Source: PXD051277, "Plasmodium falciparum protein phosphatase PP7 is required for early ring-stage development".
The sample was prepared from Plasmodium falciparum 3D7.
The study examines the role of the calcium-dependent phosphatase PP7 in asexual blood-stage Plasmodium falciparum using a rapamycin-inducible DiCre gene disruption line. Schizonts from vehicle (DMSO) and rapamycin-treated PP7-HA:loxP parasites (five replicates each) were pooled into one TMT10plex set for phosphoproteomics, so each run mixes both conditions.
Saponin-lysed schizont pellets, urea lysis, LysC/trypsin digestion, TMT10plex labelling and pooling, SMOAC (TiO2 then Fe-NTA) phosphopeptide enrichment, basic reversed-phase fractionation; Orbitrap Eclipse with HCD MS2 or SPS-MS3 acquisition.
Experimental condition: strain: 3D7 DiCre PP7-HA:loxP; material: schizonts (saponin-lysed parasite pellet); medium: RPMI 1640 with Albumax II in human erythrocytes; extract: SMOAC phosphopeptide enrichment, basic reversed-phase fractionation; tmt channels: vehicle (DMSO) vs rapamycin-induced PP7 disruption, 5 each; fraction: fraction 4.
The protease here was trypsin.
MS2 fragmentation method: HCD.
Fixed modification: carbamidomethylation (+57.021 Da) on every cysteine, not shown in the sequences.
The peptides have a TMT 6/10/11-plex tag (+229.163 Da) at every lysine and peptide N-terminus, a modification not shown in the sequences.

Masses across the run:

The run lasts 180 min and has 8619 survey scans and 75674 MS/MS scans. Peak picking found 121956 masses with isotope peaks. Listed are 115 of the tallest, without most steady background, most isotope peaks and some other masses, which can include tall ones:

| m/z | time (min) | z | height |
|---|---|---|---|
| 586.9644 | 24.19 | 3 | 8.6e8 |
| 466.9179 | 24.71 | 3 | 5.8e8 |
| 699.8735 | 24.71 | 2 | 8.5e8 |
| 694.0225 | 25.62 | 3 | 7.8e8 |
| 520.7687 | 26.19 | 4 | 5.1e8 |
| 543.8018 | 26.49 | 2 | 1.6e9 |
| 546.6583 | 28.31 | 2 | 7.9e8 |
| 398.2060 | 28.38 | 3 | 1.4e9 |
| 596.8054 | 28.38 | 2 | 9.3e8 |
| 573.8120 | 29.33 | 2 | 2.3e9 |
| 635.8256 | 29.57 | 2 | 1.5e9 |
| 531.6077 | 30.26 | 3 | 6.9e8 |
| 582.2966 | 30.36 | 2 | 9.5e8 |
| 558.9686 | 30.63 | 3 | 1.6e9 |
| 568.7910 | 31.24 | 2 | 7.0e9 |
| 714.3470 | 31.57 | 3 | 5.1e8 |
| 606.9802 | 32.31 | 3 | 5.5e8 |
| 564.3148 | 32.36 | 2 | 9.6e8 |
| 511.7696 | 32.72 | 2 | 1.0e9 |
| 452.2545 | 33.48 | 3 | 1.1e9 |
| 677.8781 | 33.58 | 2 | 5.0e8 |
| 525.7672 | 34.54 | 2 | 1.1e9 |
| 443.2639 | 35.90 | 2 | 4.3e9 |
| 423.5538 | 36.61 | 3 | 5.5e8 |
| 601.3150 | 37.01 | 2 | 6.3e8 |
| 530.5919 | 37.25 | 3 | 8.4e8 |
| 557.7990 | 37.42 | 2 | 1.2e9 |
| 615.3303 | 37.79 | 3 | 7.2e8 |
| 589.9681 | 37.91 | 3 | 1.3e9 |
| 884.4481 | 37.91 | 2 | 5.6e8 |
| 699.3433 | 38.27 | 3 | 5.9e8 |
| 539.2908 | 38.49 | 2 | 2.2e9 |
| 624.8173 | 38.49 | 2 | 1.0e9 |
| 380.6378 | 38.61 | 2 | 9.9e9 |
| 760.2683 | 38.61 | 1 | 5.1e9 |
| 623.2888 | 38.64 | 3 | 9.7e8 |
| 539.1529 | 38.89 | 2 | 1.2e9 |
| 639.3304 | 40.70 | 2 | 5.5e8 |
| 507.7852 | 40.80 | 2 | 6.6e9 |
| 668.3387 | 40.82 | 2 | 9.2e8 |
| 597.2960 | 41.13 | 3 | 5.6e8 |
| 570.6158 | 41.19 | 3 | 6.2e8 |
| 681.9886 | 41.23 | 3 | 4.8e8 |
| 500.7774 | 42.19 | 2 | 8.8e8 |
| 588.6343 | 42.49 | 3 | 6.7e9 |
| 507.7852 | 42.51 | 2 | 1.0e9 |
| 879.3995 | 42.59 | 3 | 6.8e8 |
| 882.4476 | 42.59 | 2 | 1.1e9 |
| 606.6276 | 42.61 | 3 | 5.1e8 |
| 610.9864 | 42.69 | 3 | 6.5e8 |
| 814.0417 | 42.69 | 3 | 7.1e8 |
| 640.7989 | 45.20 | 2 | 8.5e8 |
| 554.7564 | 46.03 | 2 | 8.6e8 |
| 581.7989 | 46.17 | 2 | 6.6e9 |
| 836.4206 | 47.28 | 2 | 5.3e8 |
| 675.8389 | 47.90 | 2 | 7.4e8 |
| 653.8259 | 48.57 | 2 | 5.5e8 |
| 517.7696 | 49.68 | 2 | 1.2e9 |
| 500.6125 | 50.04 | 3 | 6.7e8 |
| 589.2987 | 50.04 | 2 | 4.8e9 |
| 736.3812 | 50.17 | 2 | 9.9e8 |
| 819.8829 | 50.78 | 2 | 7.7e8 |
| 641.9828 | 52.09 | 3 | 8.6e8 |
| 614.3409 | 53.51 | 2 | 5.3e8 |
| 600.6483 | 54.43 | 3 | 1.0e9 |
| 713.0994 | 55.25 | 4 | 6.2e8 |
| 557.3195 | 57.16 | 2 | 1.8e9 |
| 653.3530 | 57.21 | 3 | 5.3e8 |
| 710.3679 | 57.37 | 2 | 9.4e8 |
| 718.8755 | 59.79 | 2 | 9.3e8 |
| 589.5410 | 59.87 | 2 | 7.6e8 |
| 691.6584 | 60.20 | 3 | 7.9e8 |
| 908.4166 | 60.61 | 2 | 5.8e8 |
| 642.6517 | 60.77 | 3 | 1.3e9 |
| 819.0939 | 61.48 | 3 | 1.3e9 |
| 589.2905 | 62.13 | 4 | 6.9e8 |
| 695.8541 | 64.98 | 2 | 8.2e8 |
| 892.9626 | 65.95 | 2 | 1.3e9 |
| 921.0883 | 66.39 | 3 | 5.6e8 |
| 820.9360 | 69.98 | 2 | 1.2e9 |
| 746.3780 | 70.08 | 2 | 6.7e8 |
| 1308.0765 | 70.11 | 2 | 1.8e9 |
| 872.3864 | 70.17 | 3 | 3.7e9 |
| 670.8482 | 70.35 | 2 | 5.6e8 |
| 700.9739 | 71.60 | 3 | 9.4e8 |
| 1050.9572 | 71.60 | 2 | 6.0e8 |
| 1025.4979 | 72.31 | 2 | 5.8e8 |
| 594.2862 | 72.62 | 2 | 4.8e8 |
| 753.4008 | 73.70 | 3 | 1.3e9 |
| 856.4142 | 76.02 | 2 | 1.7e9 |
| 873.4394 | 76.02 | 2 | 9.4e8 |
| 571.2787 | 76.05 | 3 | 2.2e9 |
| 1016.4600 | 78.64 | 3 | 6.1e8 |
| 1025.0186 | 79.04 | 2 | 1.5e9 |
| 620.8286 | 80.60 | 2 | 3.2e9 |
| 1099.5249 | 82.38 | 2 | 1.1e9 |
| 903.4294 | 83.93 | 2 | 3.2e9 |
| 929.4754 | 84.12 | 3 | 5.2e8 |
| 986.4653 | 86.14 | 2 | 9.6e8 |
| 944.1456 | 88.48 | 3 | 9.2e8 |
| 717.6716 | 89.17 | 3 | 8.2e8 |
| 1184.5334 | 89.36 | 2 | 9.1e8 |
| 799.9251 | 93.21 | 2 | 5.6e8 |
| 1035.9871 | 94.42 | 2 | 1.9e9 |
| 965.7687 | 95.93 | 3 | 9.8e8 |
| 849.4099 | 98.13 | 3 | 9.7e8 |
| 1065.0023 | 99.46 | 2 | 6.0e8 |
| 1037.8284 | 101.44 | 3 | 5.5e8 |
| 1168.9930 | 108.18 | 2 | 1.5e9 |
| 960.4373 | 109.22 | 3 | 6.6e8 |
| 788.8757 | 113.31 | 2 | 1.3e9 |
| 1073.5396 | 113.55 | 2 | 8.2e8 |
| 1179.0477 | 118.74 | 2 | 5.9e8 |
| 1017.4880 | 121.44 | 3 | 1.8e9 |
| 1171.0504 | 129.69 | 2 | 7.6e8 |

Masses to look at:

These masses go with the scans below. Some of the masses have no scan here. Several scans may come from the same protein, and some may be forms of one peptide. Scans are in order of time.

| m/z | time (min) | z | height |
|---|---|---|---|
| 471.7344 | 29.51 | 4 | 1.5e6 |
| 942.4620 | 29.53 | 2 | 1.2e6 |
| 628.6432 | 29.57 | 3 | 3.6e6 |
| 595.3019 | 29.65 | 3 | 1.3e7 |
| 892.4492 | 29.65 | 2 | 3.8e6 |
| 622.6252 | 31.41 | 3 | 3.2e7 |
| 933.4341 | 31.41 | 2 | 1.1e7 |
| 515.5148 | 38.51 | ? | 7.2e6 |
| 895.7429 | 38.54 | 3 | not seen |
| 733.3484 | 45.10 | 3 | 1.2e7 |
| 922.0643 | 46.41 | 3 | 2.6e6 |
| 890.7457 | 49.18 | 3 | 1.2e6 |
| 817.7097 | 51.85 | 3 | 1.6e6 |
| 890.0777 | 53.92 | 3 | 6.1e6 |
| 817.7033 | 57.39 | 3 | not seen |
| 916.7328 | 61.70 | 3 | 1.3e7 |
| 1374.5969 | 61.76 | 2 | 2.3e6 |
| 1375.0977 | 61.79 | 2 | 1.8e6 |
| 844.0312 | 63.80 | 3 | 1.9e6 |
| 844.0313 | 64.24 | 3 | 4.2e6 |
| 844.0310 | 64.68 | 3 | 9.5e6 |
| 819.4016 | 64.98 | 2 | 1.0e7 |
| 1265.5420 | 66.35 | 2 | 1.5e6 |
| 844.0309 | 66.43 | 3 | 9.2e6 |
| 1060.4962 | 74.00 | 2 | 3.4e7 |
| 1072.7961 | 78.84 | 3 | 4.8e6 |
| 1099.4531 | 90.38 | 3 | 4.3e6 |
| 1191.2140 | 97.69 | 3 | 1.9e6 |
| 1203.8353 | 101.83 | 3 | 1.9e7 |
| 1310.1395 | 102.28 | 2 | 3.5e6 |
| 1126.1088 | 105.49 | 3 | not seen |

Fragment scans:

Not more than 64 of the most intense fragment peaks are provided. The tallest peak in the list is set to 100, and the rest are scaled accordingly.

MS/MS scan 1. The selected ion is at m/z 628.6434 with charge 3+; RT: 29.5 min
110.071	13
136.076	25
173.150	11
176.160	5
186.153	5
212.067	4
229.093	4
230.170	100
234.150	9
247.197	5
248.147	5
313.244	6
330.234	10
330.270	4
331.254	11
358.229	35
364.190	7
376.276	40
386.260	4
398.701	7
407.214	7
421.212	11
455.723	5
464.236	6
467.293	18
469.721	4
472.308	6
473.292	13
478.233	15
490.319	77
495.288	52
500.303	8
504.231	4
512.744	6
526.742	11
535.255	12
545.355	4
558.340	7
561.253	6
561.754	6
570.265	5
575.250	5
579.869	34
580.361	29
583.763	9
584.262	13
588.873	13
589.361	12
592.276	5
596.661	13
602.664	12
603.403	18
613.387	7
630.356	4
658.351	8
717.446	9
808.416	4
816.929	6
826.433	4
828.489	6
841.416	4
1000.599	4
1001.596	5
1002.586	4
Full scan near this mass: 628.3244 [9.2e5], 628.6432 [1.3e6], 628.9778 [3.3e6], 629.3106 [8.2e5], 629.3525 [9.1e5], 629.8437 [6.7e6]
Potential peptides:
1. QHYS[+79.9663]NNNNINK, confident
Explained peaks: 230.170 is tag ion | 490.319 is y2 | 495.288 is b2 | 376.276 is y1 | 358.229 is b1 | 136.076 is Imm-Y | 603.403 is y3 | 467.293 is a2 | 478.233 is b6-H3PO4++ | 110.071 is Imm-H | 473.292 is y2-NH3 | 535.255 is b7-H3PO4++ | 421.212 is b5-H3PO4++ | 330.234 is a1 | 717.446 is y4 | 658.351 is b3 | 364.190 is b4-H3PO4++ | 472.308 is y2-H2O | 248.147 is b2++ | 592.276 is b8-H3PO4++ | 841.416 is b5-H3PO4 | 630.356 is a3 | 229.093 is internal NN

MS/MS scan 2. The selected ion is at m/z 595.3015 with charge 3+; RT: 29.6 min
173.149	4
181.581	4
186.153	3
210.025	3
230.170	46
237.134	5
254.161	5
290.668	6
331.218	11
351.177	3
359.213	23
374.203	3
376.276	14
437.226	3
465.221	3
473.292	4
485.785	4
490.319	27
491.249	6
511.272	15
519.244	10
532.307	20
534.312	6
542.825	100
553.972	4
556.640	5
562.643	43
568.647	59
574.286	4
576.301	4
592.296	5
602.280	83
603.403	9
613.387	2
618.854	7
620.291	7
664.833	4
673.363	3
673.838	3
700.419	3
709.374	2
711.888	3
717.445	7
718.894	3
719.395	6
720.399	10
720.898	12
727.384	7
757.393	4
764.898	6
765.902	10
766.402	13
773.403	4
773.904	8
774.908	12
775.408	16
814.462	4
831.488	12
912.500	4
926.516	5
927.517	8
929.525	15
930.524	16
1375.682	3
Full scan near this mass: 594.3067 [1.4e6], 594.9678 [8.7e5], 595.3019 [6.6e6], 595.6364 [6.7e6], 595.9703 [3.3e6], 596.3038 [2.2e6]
Potential peptides:
1. ECT[+79.9663]PRNNINK, confident
Explained peaks: 542.825 is y7++ | 602.280 is b3-H3PO4 | 230.170 is tag ion | 562.643 is prec-H3PO4+++ | 490.319 is y2 | 359.213 is b1 | 376.276 is y1 | 831.488 is y5 | 331.218 is a1 | 519.244 is b2 | 603.403 is y3 | 717.445 is y4 | 534.312 is y7-NH3++ | 491.249 is a2 | 254.161 is internal PR | 473.292 is y2-NH3 | 814.462 is y5-NH3 | 485.785 is y6-NH3++ | 700.419 is y4-NH3 | 709.374 is internal PRNNIN

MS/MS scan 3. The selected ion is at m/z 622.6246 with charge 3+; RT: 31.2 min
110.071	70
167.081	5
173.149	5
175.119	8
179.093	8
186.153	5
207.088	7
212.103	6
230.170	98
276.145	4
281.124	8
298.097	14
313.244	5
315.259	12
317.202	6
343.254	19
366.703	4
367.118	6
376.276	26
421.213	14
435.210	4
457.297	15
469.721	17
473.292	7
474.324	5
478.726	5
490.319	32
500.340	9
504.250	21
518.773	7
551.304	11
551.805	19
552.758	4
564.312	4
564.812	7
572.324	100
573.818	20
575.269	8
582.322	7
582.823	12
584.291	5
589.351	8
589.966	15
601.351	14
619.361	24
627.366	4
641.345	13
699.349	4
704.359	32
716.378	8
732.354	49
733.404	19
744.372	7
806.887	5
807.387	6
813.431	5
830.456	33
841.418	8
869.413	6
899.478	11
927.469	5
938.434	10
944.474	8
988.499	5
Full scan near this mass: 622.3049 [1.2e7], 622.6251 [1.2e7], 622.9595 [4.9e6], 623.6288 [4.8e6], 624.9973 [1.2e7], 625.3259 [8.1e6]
Potential peptides:
1. INDCHS[+79.9663]PNENK, confident
Explained peaks: 572.324 is b3 | 230.170 is tag ion | 110.071 is Imm-H | 732.354 is b4 | 830.456 is y5 | 490.319 is y2 | 704.359 is a4 | 376.276 is y1 | 619.361 is y3 | 733.404 is y4 | 343.254 is b1 | 469.721 is b6-H3PO4++ | 589.966 is prec-H3PO4+++ | 457.297 is b2 | 298.097 is internal CH | 601.351 is y3-H2O | 315.259 is a1 | 899.478 is y6-H3PO4 | 938.434 is b6-H3PO4 | 716.378 is y4-NH3 | 575.269 is b8-H3PO4++ | 841.418 is a5 | 518.773 is y7-H3PO4++ | 473.292 is y2-NH3 | 869.413 is b5 | 212.103 is internal PN | 813.431 is y5-NH3 | 435.210 is b5++

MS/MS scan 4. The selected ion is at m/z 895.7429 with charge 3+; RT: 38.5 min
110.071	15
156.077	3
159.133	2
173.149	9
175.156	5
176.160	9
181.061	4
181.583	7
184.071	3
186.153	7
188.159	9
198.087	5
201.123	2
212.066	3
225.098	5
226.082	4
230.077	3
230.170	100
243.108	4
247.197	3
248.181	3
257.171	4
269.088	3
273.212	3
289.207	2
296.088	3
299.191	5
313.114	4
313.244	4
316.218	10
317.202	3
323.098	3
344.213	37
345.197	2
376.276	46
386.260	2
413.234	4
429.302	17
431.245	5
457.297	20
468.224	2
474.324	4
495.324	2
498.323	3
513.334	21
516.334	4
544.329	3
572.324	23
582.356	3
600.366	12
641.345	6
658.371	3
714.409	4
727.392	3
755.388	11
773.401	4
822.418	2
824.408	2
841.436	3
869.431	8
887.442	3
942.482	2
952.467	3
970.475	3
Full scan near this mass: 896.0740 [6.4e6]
Potential peptides:
1. NIDSNNT[+79.9663]M[+15.9949]NDLGNNQNSHK via the M+1 peak, likely
2. NIDS[+79.9663]NNTM[+15.9949]NDLGNNQNSHK via the M+1 peak, unlikely
The peaks do not settle the modification site.
Explained peaks (top candidate): 230.170 is tag ion | 376.276 is y1 | 344.213 is b1 | 572.324 is b3 | 513.334 is y2 | 457.297 is b2 | 429.302 is a2 | 110.071 is Imm-H | 600.366 is y3 | 755.388 is b5-H2O | 316.218 is a1 | 869.431 is b6-H2O | 641.345 is b4-H2O | 225.098 is internal SH | 714.409 is y4 | 243.108 is internal NQ | 257.171 is y2++ | 773.401 is b5 | 230.077 is internal ND | 887.442 is b6 | 970.475 is b7-H3PO4 | 582.356 is y3-H2O | 544.329 is a3 | 495.324 is y2-H2O

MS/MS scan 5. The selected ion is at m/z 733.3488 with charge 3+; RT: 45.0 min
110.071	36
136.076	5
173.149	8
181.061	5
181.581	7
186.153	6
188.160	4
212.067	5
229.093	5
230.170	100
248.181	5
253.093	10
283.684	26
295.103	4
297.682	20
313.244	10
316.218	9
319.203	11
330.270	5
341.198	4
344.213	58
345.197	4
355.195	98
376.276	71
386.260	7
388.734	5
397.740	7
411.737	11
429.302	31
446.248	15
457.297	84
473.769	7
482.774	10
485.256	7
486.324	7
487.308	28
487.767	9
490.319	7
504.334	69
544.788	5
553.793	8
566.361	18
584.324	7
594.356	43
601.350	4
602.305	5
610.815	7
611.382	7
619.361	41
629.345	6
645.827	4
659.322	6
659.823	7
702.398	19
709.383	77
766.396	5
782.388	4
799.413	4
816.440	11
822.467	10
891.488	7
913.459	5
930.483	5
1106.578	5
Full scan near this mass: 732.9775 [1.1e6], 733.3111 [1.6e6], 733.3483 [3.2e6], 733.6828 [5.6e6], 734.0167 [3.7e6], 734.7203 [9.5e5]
Potential peptides:
1. NLHDLS[+79.9663]TNNNM[+15.9949]DQK, confident
Explained peaks: 230.170 is tag ion | 355.195 is b4++ | 457.297 is b2 | 709.383 is b4 | 376.276 is y1 | 504.334 is y2 | 344.213 is b1 | 594.356 is b3 | 619.361 is y3 | 110.071 is Imm-H | 429.302 is a2 | 487.308 is y2-NH3 | 297.682 is b3++ | 702.398 is y4-CH4SO | 566.361 is a3 | 446.248 is b6-H3PO4++ | 411.737 is b5++ | 816.440 is y5-CH4SO | 822.467 is b5 | 253.093 is internal HD | 316.218 is a1 | 553.793 is b8-H3PO4++ | 610.815 is b9-H3PO4++ | 486.324 is y2-H2O | 891.488 is b6-H3PO4 | 930.483 is y6-CH4SO | 766.396 is y4 | 229.093 is internal NN | 1106.578 is b8-H3PO4 | 601.350 is y3-H2O

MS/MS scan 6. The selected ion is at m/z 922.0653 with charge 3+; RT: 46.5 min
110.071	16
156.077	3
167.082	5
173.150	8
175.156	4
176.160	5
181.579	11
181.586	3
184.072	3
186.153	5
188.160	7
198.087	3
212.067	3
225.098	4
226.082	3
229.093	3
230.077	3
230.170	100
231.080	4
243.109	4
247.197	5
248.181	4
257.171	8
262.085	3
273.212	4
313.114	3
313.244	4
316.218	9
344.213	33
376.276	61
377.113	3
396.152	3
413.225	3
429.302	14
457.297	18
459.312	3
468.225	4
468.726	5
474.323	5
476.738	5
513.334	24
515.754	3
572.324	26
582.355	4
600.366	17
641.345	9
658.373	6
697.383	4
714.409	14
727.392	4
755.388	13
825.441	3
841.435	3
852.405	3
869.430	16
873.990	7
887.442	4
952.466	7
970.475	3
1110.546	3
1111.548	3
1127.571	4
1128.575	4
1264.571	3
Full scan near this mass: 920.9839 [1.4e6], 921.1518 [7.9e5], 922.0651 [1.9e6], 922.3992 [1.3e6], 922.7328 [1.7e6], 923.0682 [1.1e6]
Potential peptides:
1. NIDS[+79.9663]NNT[+79.9663]M[+15.9949]NDLGNNQNSHK, confident
Explained peaks: 230.170 is tag ion | 376.276 is y1 | 344.213 is b1 | 572.324 is b3 | 513.334 is y2 | 457.297 is b2 | 600.366 is y3 | 869.430 is b6-H3PO4 | 110.071 is Imm-H | 429.302 is a2 | 714.409 is y4 | 755.388 is b5-H3PO4 | 316.218 is a1 | 641.345 is b4-H3PO4 | 257.171 is y2++ | 243.109 is internal NQ | 1128.575 is y8 M+1 | 697.383 is y4-NH3 | 225.098 is internal SH | 582.355 is y3-H2O | 1127.571 is y8 | 230.077 is internal ND | 377.113 is internal M[+15.9949]ND | 825.441 is y5-NH3 | 1111.548 is y8-NH3 M+1 | 229.093 is internal NN | 262.085 is internal M[+15.9949]N | 1110.546 is y8-NH3 | 413.225 is y5-NH3++

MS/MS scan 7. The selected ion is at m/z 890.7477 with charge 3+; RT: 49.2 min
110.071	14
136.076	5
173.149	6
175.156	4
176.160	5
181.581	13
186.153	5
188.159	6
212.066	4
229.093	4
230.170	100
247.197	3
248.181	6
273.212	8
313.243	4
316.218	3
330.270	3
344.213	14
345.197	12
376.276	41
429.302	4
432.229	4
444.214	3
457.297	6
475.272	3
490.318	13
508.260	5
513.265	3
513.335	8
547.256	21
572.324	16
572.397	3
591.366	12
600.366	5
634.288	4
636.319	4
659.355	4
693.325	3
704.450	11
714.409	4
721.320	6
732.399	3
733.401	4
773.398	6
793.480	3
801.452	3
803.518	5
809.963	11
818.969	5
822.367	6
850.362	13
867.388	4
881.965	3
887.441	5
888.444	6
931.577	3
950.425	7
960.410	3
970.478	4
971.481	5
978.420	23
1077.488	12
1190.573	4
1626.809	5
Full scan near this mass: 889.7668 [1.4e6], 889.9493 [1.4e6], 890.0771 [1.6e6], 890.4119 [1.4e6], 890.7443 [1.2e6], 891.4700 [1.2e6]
Potential peptides:
1. NIDSNNT[+79.9663]MNDLGNNQNSHK via the M+2 peak, confident
Explained peaks: 230.170 is tag ion | 376.276 is y1 | 572.324 is b3 | 110.071 is Imm-H | 344.213 is b1 | 513.335 is y2 | 457.297 is b2 | 888.444 is b6 M+1 | 773.398 is b5 | 971.481 is b7-H3PO4 M+1 | 600.366 is y3 | 887.441 is b6 | 429.302 is a2 | 659.355 is b4 | 970.478 is b7-H3PO4 | 714.409 is y4 | 316.218 is a1

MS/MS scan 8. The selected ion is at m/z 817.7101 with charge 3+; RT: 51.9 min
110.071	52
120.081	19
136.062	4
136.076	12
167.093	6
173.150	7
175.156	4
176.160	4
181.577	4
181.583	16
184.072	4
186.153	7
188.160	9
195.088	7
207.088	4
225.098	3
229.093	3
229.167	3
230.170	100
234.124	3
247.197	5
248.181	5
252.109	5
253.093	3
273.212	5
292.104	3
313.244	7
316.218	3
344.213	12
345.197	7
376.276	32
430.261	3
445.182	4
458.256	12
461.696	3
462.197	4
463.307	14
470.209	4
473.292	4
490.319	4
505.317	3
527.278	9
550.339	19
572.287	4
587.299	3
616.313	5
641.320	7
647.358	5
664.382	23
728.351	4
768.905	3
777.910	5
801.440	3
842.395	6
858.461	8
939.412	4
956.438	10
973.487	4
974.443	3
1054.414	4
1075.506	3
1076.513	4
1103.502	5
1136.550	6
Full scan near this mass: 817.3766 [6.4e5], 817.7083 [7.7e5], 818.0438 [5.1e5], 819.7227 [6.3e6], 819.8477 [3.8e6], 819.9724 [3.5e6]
Potential peptides:
1. NNS[+79.9663]NSNNFIYDGHNSSK via the M+1 peak, probable
2. NNSNS[+79.9663]NNFIYDGHNSSK via the M+1 peak, unlikely
The peaks do not settle the modification site.
Explained peaks (top candidate): 230.170 is tag ion | 110.071 is Imm-H | 376.276 is y1 | 664.382 is y4 | 120.081 is Imm-F | 550.339 is y3 | 463.307 is y2 | 136.076 is Imm-Y | 344.213 is b1 | 458.256 is b2 | 956.438 is b7-H3PO4 | 527.278 is b3-H3PO4 | 858.461 is y6 | 195.088 is internal GH | 641.320 is b4-H3PO4 | 1136.550 is y8 | 167.093 is internal GH-CO | 842.395 is b6-H3PO4 | 252.109 is internal HN | 1103.502 is b8-H3PO4 | 647.358 is y4-NH3 | 616.313 is y9-H2O++ | 973.487 is y7 | 1054.414 is b7 | 728.351 is b5-H3PO4 | 316.218 is a1 | 801.440 is y5 | 229.093 is internal NN | 430.261 is a2

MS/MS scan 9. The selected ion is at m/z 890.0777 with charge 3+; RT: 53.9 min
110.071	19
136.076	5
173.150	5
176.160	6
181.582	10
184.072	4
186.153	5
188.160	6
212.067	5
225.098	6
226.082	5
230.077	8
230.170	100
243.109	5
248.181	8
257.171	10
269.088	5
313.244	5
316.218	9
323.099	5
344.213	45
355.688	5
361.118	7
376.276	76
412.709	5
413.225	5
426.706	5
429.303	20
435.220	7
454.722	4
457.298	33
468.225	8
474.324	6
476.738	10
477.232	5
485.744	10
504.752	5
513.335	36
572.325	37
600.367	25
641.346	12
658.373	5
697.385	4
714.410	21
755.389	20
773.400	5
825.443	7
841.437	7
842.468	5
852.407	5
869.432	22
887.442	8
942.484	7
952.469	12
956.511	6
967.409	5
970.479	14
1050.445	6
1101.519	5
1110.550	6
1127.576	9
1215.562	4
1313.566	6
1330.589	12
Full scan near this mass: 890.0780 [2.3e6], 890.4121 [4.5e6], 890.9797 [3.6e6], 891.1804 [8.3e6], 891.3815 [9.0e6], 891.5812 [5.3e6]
Relative to scan 6, this peptide measures about 95.96 Da lighter. Shared peaks include scan 6's b2, b3, y1, y2, y2++, y3, y4 and y8.
Potential peptides:
1. NIDS[+79.9663]NNTMNDLGNNQNSHK, probable
Explained peaks: 230.170 is tag ion | 376.276 is y1 | 344.213 is b1 | 572.325 is b3 | 513.335 is y2 | 457.298 is b2 | 600.367 is y3 | 869.432 is b6-H3PO4 | 714.410 is y4 | 755.389 is b5-H3PO4 | 429.303 is a2 | 110.071 is Imm-H | 970.479 is b7-H3PO4 | 641.346 is b4-H3PO4 | 1330.589 is b10-H3PO4 | 257.171 is y2++ | 316.218 is a1 | 1127.576 is y8 | 230.077 is internal ND | 825.443 is y5-NH3 | 361.118 is internal MND | 956.511 is y6 | 225.098 is internal SH | 1050.445 is b7-H2O | 1110.550 is y8-NH3 | 967.409 is b6 | 1101.519 is b8-H3PO4 | 243.109 is internal NQ | 413.225 is y5-NH3++ | 842.468 is y5 | 697.385 is y4-NH3 | 1215.562 is b9-H3PO4

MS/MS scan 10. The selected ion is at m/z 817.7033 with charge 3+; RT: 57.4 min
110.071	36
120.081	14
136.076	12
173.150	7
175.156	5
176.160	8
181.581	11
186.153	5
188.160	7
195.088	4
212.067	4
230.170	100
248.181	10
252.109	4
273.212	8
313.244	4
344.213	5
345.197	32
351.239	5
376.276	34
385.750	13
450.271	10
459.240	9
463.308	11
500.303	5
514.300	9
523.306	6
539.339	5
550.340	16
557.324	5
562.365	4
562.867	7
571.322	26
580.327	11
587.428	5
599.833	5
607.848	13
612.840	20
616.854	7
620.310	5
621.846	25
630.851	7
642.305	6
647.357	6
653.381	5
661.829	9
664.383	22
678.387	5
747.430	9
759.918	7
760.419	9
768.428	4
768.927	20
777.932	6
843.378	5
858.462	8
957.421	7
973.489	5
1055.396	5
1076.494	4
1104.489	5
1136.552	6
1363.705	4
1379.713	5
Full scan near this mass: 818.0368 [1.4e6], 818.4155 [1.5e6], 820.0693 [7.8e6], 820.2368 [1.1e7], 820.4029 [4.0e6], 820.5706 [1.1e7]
Potential peptides:
1. N[+0.9840]NS[+79.9663]NSNNFIYDGHNSSK, likely
2. NN[+0.9840]S[+79.9663]NSNNFIYDGHNSSK, unlikely
Explained peaks (top candidate): 230.170 is tag ion | 110.071 is Imm-H | 376.276 is y1 | 345.197 is b1 | 664.383 is y4 | 550.340 is y3 | 120.081 is Imm-F | 136.076 is Imm-Y | 463.308 is y2 | 459.240 is b2 | 858.462 is y6 | 957.421 is b7-H3PO4 | 647.357 is y4-NH3 | 1136.552 is y8 | 642.305 is b4-H3PO4 | 973.489 is y7 | 1104.489 is b8-H3PO4 | 843.378 is b6-H3PO4 | 1055.396 is b7

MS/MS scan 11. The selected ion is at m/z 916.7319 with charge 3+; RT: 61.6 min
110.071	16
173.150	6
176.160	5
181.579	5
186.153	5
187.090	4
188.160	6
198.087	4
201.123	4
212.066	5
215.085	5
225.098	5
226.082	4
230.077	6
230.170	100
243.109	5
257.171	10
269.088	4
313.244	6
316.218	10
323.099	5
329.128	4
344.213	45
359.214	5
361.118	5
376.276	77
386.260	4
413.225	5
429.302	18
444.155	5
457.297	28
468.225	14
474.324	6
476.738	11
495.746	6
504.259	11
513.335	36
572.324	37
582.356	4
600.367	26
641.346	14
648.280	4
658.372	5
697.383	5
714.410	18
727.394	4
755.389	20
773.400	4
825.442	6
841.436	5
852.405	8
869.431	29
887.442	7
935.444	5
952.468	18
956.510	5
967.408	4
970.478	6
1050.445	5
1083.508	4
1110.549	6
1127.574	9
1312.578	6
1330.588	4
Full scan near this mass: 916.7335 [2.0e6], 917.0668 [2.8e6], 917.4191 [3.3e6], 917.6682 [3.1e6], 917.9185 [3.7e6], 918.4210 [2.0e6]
Against scan 9, this peptide measures about 79.96 Da heavier. The peaks in common include that scan's b6, y1, y2, y2++, y3, y4, y6 and y8.
Potential peptides:
1. NIDS[+79.9663]NNT[+79.9663]MNDLGNNQNSHK, confident
Explained peaks: 230.170 is tag ion | 376.276 is y1 | 344.213 is b1 | 572.324 is b3 | 513.335 is y2 | 869.431 is b6-H3PO4 | 457.297 is b2 | 600.367 is y3 | 755.389 is b5-H3PO4 | 429.302 is a2 | 714.410 is y4 | 110.071 is Imm-H | 641.346 is b4-H3PO4 | 316.218 is a1 | 257.171 is y2++ | 1127.574 is y8 | 230.077 is internal ND | 825.442 is y5-NH3 | 1110.549 is y8-NH3 | 697.383 is y4-NH3 | 956.510 is y6 | 225.098 is internal SH | 361.118 is internal MND | 243.109 is internal NQ | 413.225 is y5-NH3++ | 1050.445 is b7-H3PO4 | 967.408 is b6 | 582.356 is y3-H2O

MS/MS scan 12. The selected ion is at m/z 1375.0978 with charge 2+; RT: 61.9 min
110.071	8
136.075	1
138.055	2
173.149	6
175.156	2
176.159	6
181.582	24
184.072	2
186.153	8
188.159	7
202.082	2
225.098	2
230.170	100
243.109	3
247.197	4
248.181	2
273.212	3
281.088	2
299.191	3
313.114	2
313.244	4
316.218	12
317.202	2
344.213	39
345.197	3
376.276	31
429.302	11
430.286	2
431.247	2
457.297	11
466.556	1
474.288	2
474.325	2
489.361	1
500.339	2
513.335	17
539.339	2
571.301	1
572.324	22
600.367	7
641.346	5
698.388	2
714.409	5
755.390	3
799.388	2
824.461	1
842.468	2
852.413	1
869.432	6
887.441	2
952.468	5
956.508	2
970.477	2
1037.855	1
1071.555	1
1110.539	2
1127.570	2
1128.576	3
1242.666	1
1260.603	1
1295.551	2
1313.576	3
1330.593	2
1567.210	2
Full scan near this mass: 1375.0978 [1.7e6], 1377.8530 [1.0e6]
Potential peptides:
1. NIDS[+79.9663]NNT[+79.9663]MNDLGNNQNSHK via the M+1 peak, confident
Explained peaks: 230.170 is tag ion | 344.213 is b1 | 376.276 is y1 | 572.324 is b3 | 513.335 is y2 | 316.218 is a1 | 457.297 is b2 | 429.302 is a2 | 110.071 is Imm-H | 600.367 is y3 | 869.432 is b6-H3PO4 | 641.346 is b4-H3PO4 | 714.409 is y4 | 1128.576 is y8 M+1 | 755.390 is b5-H3PO4 | 243.109 is internal NQ | 184.072 is internal NS-H2O | 1127.570 is y8 | 842.468 is y5 | 956.508 is y6 | 202.082 is internal NS | 225.098 is internal SH | 1110.539 is y8-NH3 | 824.461 is y5-H2O

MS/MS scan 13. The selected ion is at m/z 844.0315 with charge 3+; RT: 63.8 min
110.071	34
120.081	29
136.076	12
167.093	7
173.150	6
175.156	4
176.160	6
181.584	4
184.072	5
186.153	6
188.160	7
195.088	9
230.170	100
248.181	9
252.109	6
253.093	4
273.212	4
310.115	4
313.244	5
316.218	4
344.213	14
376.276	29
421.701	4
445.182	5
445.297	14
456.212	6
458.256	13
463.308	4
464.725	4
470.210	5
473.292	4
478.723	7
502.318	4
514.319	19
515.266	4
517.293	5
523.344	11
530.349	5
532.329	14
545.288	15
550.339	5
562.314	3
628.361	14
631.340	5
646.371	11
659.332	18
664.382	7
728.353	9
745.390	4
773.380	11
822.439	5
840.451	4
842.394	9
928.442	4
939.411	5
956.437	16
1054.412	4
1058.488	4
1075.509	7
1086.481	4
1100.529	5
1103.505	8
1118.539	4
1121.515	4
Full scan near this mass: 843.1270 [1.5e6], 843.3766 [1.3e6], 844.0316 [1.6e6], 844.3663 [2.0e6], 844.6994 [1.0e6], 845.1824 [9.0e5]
Potential peptides:
1. NNSNS[+79.9663]NNFIYDGHNS[+79.9663]SK, possible
2. NNSNS[+79.9663]NNFIY[+79.9663]DGHNSSK, unlikely
3. NNSNS[+79.9663]NNFIYDGHNSS[+79.9663]K, unlikely
The peaks do not settle the modification site.
Explained peaks (top candidate): 230.170 is tag ion | 110.071 is Imm-H | 120.081 is Imm-F | 376.276 is y1 | 659.332 is b4 | 956.437 is b7-H3PO4 | 545.288 is b3 | 445.297 is y2-H2O | 532.329 is y3-H3PO4 | 344.213 is b1 | 458.256 is b2 | 136.076 is Imm-Y | 646.371 is y4-H3PO4 | 842.394 is b6-H3PO4 | 728.353 is b5-H3PO4 | 195.088 is internal GH | 1103.505 is b8-H3PO4 | 167.093 is internal GH-CO | 252.109 is internal HN | 517.293 is a3 | 631.340 is a4 | 1118.539 is y8-H3PO4 | 463.308 is y2 | 1054.412 is b7 | 316.218 is a1 | 310.115 is internal DGH | 840.451 is y6-H3PO4

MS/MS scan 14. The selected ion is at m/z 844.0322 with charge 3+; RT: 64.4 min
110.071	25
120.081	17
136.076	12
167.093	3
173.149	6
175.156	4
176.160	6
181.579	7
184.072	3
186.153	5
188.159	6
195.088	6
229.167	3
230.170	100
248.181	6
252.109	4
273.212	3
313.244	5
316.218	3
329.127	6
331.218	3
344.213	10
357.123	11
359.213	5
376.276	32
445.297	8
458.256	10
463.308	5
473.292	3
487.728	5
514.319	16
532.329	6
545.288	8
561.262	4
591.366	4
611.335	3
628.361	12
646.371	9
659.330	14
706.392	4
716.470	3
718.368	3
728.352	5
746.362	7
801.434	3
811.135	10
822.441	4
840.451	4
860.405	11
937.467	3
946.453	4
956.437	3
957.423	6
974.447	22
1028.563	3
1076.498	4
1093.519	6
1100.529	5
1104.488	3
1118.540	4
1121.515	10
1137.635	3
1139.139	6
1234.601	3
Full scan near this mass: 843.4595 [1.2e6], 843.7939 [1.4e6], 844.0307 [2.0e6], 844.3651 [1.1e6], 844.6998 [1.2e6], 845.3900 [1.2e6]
Potential peptides:
1. NNSNSNNFIY[+79.9663]DGHNS[+79.9663]SK, likely
2. NNSNSNNFIY[+79.9663]DGHNSS[+79.9663]K, unlikely
The peaks do not settle the modification site.
Explained peaks (top candidate): 230.170 is tag ion | 376.276 is y1 | 110.071 is Imm-H | 974.447 is b7 | 120.081 is Imm-F | 659.330 is b4 | 136.076 is Imm-Y | 860.405 is b6 | 357.123 is internal IY[+79.9663] | 458.256 is b2 | 1121.515 is b8 | 344.213 is b1 | 646.371 is y4-H3PO4 | 445.297 is y2-H2O | 545.288 is b3 | 746.362 is b5 | 532.329 is y3-H3PO4 | 329.127 is internal IY[+79.9663]-CO | 1093.519 is a8 | 957.423 is b7-NH3 | 195.088 is internal GH | 728.352 is b5-H2O | 463.308 is y2 | 946.453 is a7 | 252.109 is internal HN | 840.451 is y6-H3PO4 | 956.437 is b7-H2O | 167.093 is internal GH-CO | 1104.488 is b8-NH3 | 718.368 is a5 | 316.218 is a1 | 1234.601 is b9

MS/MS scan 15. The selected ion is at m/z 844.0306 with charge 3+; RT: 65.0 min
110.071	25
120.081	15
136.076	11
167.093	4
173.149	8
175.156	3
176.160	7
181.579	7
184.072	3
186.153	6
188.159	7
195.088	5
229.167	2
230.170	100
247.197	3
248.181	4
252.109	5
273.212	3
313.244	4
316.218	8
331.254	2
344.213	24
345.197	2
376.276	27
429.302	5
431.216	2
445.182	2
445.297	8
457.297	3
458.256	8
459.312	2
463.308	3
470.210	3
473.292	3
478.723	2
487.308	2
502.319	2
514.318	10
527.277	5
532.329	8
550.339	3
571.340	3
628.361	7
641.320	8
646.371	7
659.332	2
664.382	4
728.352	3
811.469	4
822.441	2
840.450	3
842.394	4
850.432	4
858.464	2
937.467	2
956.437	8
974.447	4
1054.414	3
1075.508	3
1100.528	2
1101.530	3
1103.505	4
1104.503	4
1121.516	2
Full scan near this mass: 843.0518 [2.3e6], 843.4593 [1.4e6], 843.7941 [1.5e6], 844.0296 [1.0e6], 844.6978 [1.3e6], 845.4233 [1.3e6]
Potential peptides:
1. NNSNS[+79.9663]NNFIY[+79.9663]DGHNSSK, possible
2. NNS[+79.9663]NSNNFIY[+79.9663]DGHNSSK, unlikely
The peaks do not settle the modification site.
Explained peaks (top candidate): 230.170 is tag ion | 376.276 is y1 | 110.071 is Imm-H | 344.213 is b1 | 120.081 is Imm-F | 136.076 is Imm-Y | 532.329 is y3-H2O | 956.437 is b7-H3PO4 | 445.297 is y2-H2O | 458.256 is b2 | 641.320 is b4-H2O | 316.218 is a1 | 646.371 is y4-H2O | 527.277 is b3-H2O | 195.088 is internal GH | 252.109 is internal HN | 842.394 is b6-H3PO4 | 1104.503 is b8-H3PO4 M+1 | 664.382 is y4 | 1103.505 is b8-H3PO4 | 167.093 is internal GH-CO | 1054.414 is b7 | 728.352 is b5-H3PO4 | 550.339 is y3 | 840.450 is y6-H2O | 463.308 is y2 | 858.464 is y6 | 659.332 is b4

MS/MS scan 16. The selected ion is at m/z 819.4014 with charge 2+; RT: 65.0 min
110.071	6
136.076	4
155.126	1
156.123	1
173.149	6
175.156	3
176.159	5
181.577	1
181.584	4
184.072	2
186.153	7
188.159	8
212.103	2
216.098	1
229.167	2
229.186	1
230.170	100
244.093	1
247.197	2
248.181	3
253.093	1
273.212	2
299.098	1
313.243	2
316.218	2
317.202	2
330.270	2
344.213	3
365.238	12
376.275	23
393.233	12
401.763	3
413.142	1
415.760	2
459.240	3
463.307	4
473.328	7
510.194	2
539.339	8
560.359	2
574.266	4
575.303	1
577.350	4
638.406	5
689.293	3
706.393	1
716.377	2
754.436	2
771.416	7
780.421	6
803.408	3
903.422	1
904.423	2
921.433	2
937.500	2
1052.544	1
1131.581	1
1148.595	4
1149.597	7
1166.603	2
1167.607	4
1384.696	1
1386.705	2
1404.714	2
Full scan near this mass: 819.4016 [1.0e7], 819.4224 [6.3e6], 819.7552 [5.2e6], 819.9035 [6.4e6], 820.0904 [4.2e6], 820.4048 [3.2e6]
Potential peptides:
1. YPNS[+79.9663]NDVYK, probable
Explained peaks: 230.170 is tag ion | 376.275 is y1 | 393.233 is b1 | 365.238 is a1 | 539.339 is y2 | 638.406 is y3 | 136.076 is Imm-Y

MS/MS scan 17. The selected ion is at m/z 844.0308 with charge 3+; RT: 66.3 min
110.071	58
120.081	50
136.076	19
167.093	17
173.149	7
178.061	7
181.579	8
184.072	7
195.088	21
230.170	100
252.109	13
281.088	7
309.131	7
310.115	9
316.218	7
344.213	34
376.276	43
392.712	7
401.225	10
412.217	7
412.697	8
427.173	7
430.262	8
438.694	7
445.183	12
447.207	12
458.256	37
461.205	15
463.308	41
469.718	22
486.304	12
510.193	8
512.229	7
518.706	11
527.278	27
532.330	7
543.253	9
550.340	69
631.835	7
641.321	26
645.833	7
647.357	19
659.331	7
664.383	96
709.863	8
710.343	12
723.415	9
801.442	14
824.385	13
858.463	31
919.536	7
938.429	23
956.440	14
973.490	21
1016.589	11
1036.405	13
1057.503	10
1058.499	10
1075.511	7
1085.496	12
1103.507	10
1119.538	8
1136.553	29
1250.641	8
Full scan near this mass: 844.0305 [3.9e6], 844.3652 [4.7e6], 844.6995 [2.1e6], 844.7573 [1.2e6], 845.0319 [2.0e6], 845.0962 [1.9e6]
Potential peptides:
1. NNS[+79.9663]NS[+79.9663]NNFIYDGHNSSK, probable
2. NNSNS[+79.9663]NNFIY[+79.9663]DGHNSSK, unlikely
The peaks do not settle the modification site.
Explained peaks (top candidate): 230.170 is tag ion | 664.383 is y4 | 550.340 is y3 | 110.071 is Imm-H | 120.081 is Imm-F | 376.276 is y1 | 463.308 is y2 | 458.256 is b2 | 344.213 is b1 | 858.463 is y6 | 1136.553 is y8 | 527.278 is b3-H3PO4 | 641.321 is b4-H3PO4 | 195.088 is internal GH | 973.490 is y7 | 647.357 is y4-NH3 | 136.076 is Imm-Y | 167.093 is internal GH-CO | 801.442 is y5 | 1036.405 is b7-H3PO4 | 252.109 is internal HN | 401.225 is y5++ | 310.115 is internal DGH | 430.262 is a2 | 532.330 is y3-H2O | 316.218 is a1 | 392.712 is y5-NH3++ | 309.131 is internal GHN

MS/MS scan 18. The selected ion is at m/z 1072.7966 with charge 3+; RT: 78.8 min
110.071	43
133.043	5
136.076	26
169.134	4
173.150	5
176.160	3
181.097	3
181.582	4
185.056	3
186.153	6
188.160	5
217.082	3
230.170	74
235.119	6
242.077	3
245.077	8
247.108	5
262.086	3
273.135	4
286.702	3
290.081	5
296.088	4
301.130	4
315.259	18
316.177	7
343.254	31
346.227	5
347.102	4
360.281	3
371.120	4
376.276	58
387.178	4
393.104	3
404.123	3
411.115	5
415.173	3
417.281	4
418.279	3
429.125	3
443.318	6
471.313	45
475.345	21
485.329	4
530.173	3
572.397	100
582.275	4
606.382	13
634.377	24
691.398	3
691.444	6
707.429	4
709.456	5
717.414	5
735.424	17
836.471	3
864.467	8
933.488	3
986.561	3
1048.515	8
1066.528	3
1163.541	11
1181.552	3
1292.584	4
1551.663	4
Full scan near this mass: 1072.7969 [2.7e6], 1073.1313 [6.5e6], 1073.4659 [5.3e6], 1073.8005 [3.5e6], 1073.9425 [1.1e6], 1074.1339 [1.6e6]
Potential peptides:
1. LQYTES[+79.9663]DDEGSDEYCEGGYHPVK, possible
2. LQYTESDDEGS[+79.9663]DEYCEGGYHPVK, unlikely
3. LQYTESDDEGSDEY[+79.9663]CEGGYHPVK, unlikely
The peaks do not settle the modification site.
Explained peaks (top candidate): 572.397 is y3 | 230.170 is tag ion | 376.276 is y1 | 471.313 is b2 | 110.071 is Imm-H | 343.254 is b1 | 136.076 is Imm-Y | 634.377 is b3 | 475.345 is y2 | 315.259 is a1 | 735.424 is b4 | 606.382 is a3 | 1163.541 is b8-H3PO4 | 1048.515 is b7-H3PO4 | 864.467 is b5 | 245.077 is internal DE | 443.318 is a2 | 235.119 is internal HP | 691.444 is y4-H2O | 709.456 is y4 | 133.043 is Imm-C(cam) | 290.081 is internal CE | 717.414 is b4-H2O | 347.102 is internal CEG | 707.429 is a4 | 301.130 is internal YH | 1292.584 is b9-H3PO4 | 273.135 is internal YH-CO | 1551.663 is b12-H3PO4 | 986.561 is y7 | 404.123 is internal CEGG | 933.488 is b6-H3PO4 | 836.471 is a5 | 262.086 is internal CE-CO | 415.173 is internal GGYH | 286.702 is y3++ | 217.082 is internal DE-CO

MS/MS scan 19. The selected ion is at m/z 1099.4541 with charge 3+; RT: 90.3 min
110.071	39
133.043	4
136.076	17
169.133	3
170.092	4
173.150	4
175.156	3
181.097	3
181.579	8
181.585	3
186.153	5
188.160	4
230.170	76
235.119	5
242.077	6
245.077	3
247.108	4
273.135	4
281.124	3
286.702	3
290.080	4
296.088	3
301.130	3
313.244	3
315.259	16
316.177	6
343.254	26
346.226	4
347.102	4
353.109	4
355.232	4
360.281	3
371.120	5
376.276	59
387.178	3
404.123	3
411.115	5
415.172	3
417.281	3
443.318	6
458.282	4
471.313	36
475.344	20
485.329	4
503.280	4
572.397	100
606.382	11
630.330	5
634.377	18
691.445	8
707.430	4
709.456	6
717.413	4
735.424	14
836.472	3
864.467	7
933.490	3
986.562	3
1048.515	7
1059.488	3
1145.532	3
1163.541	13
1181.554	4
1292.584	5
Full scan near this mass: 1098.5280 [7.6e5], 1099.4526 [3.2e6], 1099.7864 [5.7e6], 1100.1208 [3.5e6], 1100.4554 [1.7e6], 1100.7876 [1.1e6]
Potential peptides:
1. LQYTES[+79.9663]DDEGSDEY[+79.9663]CEGGYHPVK, possible
2. LQYTES[+79.9663]DDEGS[+79.9663]DEYCEGGYHPVK, unlikely
The peaks do not settle the modification site.
Explained peaks (top candidate): 572.397 is y3 | 230.170 is tag ion | 376.276 is y1 | 110.071 is Imm-H | 471.313 is b2 | 343.254 is b1 | 475.344 is y2 | 634.377 is b3 | 136.076 is Imm-Y | 315.259 is a1 | 735.424 is b4 | 1163.541 is b8-H3PO4 | 606.382 is a3 | 691.445 is y4-H2O | 1048.515 is b7-H3PO4 | 864.467 is b5 | 443.318 is a2 | 709.456 is y4 | 235.119 is internal HP | 1292.584 is b9-H3PO4 | 355.232 is y4++ | 717.413 is b4-H2O | 133.043 is Imm-C(cam) | 347.102 is internal CEG | 707.430 is a4 | 290.080 is internal CE | 273.135 is internal YH-CO | 986.562 is y7 | 933.490 is b6-H3PO4 | 836.472 is a5 | 245.077 is internal DE | 286.702 is y3++ | 404.123 is internal CEGG | 301.130 is internal YH | 415.172 is internal GGYH

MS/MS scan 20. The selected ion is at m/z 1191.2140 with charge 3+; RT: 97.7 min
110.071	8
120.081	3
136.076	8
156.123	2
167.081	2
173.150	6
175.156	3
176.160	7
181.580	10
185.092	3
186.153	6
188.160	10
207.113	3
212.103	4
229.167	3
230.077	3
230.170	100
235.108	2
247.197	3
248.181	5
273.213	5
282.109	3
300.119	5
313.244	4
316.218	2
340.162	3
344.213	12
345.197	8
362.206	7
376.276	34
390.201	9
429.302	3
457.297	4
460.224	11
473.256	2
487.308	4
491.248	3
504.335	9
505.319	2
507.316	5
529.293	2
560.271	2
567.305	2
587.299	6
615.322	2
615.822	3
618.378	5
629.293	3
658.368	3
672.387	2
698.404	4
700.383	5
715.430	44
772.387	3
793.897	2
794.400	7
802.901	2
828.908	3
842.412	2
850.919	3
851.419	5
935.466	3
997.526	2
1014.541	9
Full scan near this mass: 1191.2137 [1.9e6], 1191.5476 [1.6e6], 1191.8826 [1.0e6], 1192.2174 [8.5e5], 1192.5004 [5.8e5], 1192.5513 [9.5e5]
Potential peptides:
1. CTS[+79.9663]SKENIEDNVS[+79.9663]FVNDPSDPNQK, possible
2. CTSS[+79.9663]KENIEDNVS[+79.9663]FVNDPSDPNQK, unlikely
The peaks do not settle the modification site.
Explained peaks (top candidate): 230.170 is tag ion | 715.430 is y4 | 376.276 is y1 | 504.335 is y2 | 390.201 is b1 | 1014.541 is y7 | 362.206 is a1 | 618.378 is y3 | 300.119 is internal DPS | 698.404 is y4-NH3 | 487.308 is y2-NH3 | 282.109 is internal DPS-H2O | 491.248 is b2 | 120.081 is Imm-F | 340.162 is internal PNQ | 567.305 is b6-H3PO4++ | 802.901 is b10-H3PO4++ | 560.271 is b3-H3PO4

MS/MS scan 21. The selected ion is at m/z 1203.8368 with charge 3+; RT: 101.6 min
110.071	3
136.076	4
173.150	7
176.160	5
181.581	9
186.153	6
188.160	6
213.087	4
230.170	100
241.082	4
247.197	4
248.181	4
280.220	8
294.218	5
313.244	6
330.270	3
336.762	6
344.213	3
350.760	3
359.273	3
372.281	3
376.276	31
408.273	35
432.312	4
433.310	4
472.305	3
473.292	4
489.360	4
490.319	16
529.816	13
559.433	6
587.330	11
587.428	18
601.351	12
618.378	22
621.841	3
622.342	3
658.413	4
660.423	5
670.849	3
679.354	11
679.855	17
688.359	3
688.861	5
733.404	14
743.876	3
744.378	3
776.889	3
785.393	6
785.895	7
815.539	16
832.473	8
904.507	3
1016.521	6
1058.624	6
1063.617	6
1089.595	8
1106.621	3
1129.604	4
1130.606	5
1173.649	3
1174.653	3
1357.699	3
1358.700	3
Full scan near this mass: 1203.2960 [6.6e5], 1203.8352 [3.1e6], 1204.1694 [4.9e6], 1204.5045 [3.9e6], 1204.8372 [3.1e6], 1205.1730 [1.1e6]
Potential peptides:
1. KIDQDDS[+79.9663]DET[+79.9663]EEEDDLS[+79.9663]DVDQNK, confident
Explained peaks: 230.170 is tag ion | 408.273 is b3++ | 376.276 is y1 | 618.378 is y3 | 587.428 is b1 | 679.855 is b8-H3PO4++ M+1 | 815.539 is b3 | 490.319 is y2 | 733.404 is y4 | 529.816 is b5++ | 601.351 is y3-NH3 | 679.354 is b8-H3PO4++ | 587.330 is b6++ | 832.473 is y5 | 1016.521 is y7-H3PO4 | 559.433 is a1 | 1058.624 is b5 | 294.218 is b1++ | 1130.606 is y8-H3PO4 M+1 | 1129.604 is y8-H3PO4 | 473.292 is y2-NH3 | 1174.653 is b6 M+1 | 350.760 is b2++ | 622.342 is b7-H3PO4++ M+1 | 744.378 is b9-H3PO4++ M+1 | 621.841 is b7-H3PO4++ | 472.305 is b4++ | 1358.700 is b8-H3PO4 M+1 | 1173.649 is b6 | 743.876 is b9-H3PO4++ | 1357.699 is b8-H3PO4

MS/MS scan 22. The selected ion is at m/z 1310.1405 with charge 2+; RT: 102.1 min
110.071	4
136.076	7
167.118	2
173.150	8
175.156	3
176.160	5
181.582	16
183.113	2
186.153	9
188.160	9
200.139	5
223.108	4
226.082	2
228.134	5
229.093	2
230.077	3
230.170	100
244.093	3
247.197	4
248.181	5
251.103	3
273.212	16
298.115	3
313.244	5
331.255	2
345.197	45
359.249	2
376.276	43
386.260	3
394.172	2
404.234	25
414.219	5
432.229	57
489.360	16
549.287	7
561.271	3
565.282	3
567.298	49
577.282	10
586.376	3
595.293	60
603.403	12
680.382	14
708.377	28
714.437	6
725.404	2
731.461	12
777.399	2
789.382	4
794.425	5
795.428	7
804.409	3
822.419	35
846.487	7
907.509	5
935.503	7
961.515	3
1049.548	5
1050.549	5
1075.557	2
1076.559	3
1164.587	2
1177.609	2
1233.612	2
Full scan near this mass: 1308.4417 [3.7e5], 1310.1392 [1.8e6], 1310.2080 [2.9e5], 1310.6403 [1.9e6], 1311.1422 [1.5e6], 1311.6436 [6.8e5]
Potential peptides:
1. DSYININNS[+79.9663]LTNDDQNLK, possible
2. DSYININNSLT[+79.9663]NDDQNLK, possible
The peaks do not settle the modification site.
Explained peaks (top candidate): 230.170 is tag ion | 595.293 is b3 | 432.229 is b2 | 567.298 is a3 | 345.197 is b1 | 376.276 is y1 | 822.419 is b5 | 708.377 is b4 | 404.234 is a2 | 489.360 is y2 | 680.382 is a4 | 731.461 is y4 | 603.403 is y3 | 577.282 is b3-H2O | 935.503 is b6 | 136.076 is Imm-Y | 846.487 is y5 | 714.437 is y4-NH3 | 794.425 is a5 | 414.219 is b2-H2O | 1050.549 is b7 M+1 | 200.139 is internal IN-CO | 228.134 is internal IN | 1049.548 is b7 | 907.509 is a6 | 223.108 is internal SY-CO | 804.409 is b5-H2O | 961.515 is y6 | 244.093 is internal DQ | 230.077 is internal ND | 251.103 is internal SY | 586.376 is y3-NH3 | 1076.559 is y7 M+1 | 1075.557 is y7 | 359.249 is y1-NH3 | 229.093 is internal NN

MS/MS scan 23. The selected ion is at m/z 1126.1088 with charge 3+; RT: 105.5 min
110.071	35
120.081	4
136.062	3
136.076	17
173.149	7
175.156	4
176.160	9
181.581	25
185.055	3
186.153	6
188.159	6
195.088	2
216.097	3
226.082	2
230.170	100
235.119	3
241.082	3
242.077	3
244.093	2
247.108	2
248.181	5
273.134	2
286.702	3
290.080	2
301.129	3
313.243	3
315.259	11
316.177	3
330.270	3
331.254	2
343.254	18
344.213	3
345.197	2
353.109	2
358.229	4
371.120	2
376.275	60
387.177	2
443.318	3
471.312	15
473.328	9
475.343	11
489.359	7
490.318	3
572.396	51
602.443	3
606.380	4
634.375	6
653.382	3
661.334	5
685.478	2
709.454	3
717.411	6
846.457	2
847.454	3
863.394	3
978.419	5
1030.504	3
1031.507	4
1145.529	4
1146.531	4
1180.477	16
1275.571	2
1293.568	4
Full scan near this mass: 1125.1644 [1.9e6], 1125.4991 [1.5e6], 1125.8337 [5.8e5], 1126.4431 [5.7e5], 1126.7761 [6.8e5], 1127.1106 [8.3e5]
Potential peptides:
1. LQYT[+79.9663]ES[+79.9663]DDEGS[+79.9663]DEYCEGGYHPVK, unlikely
2. LQYT[+79.9663]ESDDEGS[+79.9663]DEY[+79.9663]CEGGYHPVK, unlikely
3. LQYT[+79.9663]ES[+79.9663]DDEGSDEY[+79.9663]CEGGYHPVK, unlikely
4. LQYT[+79.9663]ES[+79.9663]DDEGSDEYCEGGY[+79.9663]HPVK, unlikely
The peaks do not settle the modification site.
Explained peaks (top candidate): 230.170 is tag ion | 376.275 is y1 | 572.396 is y3 | 110.071 is Imm-H | 343.254 is b1 | 136.076 is Imm-Y | 471.312 is b2 | 315.259 is a1 | 475.343 is y2 | 717.411 is b4-H3PO4 | 634.375 is b3 | 606.380 is a3 | 301.129 is internal YH | 443.318 is a2 | 709.454 is y4 | 286.702 is y3++ | 235.119 is internal HP | 290.080 is internal CE | 846.457 is b5-H3PO4 | 244.093 is internal EGG | 273.134 is internal YH-CO | 226.082 is internal EGG-H2O

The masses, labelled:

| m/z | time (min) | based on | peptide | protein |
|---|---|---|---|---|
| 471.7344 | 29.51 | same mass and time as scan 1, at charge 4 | QHYS[+79.9663]NNNNINK | non-specific serine/threonine protein kinase (O77306) |
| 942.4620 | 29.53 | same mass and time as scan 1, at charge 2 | QHYS[+79.9663]NNNNINK | non-specific serine/threonine protein kinase (O77306) |
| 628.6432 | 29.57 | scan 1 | QHYS[+79.9663]NNNNINK | non-specific serine/threonine protein kinase (O77306) |
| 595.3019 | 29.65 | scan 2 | ECT[+79.9663]PRNNINK | non-specific serine/threonine protein kinase (O77306) |
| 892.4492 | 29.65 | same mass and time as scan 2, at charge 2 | ECT[+79.9663]PRNNINK | non-specific serine/threonine protein kinase (O77306) |
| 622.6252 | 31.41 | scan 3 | INDCHS[+79.9663]PNENK | non-specific serine/threonine protein kinase (O77306) |
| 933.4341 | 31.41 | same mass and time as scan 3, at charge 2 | INDCHS[+79.9663]PNENK | non-specific serine/threonine protein kinase (O77306) |
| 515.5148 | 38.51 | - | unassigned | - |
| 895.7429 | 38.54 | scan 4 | NIDSNNT[+79.9663]M[+15.9949]NDLGNNQNSHK via the M+1 peak (site uncertain) | non-specific serine/threonine protein kinase (O77306) |
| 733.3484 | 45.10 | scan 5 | NLHDLS[+79.9663]TNNNM[+15.9949]DQK | non-specific serine/threonine protein kinase (O77306) |
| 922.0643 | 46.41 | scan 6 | NIDS[+79.9663]NNT[+79.9663]M[+15.9949]NDLGNNQNSHK | non-specific serine/threonine protein kinase (O77306) |
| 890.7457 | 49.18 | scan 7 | NIDSNNT[+79.9663]MNDLGNNQNSHK via the M+2 peak | non-specific serine/threonine protein kinase (O77306) |
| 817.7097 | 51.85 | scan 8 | NNS[+79.9663]NSNNFIYDGHNSSK via the M+1 peak (site uncertain) | non-specific serine/threonine protein kinase (O77306) |
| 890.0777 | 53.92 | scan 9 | NIDS[+79.9663]NNTMNDLGNNQNSHK | non-specific serine/threonine protein kinase (O77306) |
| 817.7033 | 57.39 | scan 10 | N[+0.9840]NS[+79.9663]NSNNFIYDGHNSSK (uncertain) | non-specific serine/threonine protein kinase (O77306) |
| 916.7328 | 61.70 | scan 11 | NIDS[+79.9663]NNT[+79.9663]MNDLGNNQNSHK | non-specific serine/threonine protein kinase (O77306) |
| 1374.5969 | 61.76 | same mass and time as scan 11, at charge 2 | NIDS[+79.9663]NNT[+79.9663]MNDLGNNQNSHK | non-specific serine/threonine protein kinase (O77306) |
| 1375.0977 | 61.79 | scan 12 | NIDS[+79.9663]NNT[+79.9663]MNDLGNNQNSHK via the M+1 peak | non-specific serine/threonine protein kinase (O77306) |
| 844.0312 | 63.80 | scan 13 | NNSNS[+79.9663]NNFIYDGHNS[+79.9663]SK (site uncertain) | non-specific serine/threonine protein kinase (O77306) |
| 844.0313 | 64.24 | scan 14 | NNSNSNNFIY[+79.9663]DGHNS[+79.9663]SK (site uncertain) | non-specific serine/threonine protein kinase (O77306) |
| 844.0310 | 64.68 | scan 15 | NNSNS[+79.9663]NNFIY[+79.9663]DGHNSSK (site uncertain) | non-specific serine/threonine protein kinase (O77306) |
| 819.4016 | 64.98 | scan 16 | YPNS[+79.9663]NDVYK | non-specific serine/threonine protein kinase (O77306) |
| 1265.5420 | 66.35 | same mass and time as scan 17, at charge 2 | NNS[+79.9663]NS[+79.9663]NNFIYDGHNSSK (site uncertain) | non-specific serine/threonine protein kinase (O77306) |
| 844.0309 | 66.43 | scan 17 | NNS[+79.9663]NS[+79.9663]NNFIYDGHNSSK (site uncertain) | non-specific serine/threonine protein kinase (O77306) |
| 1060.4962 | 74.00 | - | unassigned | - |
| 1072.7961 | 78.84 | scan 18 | LQYTES[+79.9663]DDEGSDEYCEGGYHPVK (site uncertain) | non-specific serine/threonine protein kinase (O77306) |
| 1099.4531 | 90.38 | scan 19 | LQYTES[+79.9663]DDEGSDEY[+79.9663]CEGGYHPVK (site uncertain) | non-specific serine/threonine protein kinase (O77306) |
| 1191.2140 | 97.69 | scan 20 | CTS[+79.9663]SKENIEDNVS[+79.9663]FVNDPSDPNQK (site uncertain) | non-specific serine/threonine protein kinase (O77306) |
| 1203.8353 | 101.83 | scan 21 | KIDQDDS[+79.9663]DET[+79.9663]EEEDDLS[+79.9663]DVDQNK | non-specific serine/threonine protein kinase (O77306) |
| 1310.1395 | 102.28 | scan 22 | DSYININNS[+79.9663]LTNDDQNLK (site uncertain) | non-specific serine/threonine protein kinase (O77306) |
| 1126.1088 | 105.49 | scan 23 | LQYT[+79.9663]ES[+79.9663]DDEGS[+79.9663]DEYCEGGYHPVK (only a guess) | non-specific serine/threonine protein kinase (O77306), if the peptide is right |

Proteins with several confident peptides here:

- Scans 1, 2, 3, 4, 5, 6, 7, 8, 9, 10, 11, 12, 13, 14, 15, 16, 17, 18, 19, 20, 21 and 22: 11 peptides of non-specific serine/threonine protein kinase (PF3D7_0302100, O77306). These scans cover residues 27-49, 290-313, 347-364, 395-405, 560-582, 598-606, 643-661, 878-894, 1199-1208, 1245-1255 and 1274-1287 of its 1338 residues. Scan 23 may belong here too.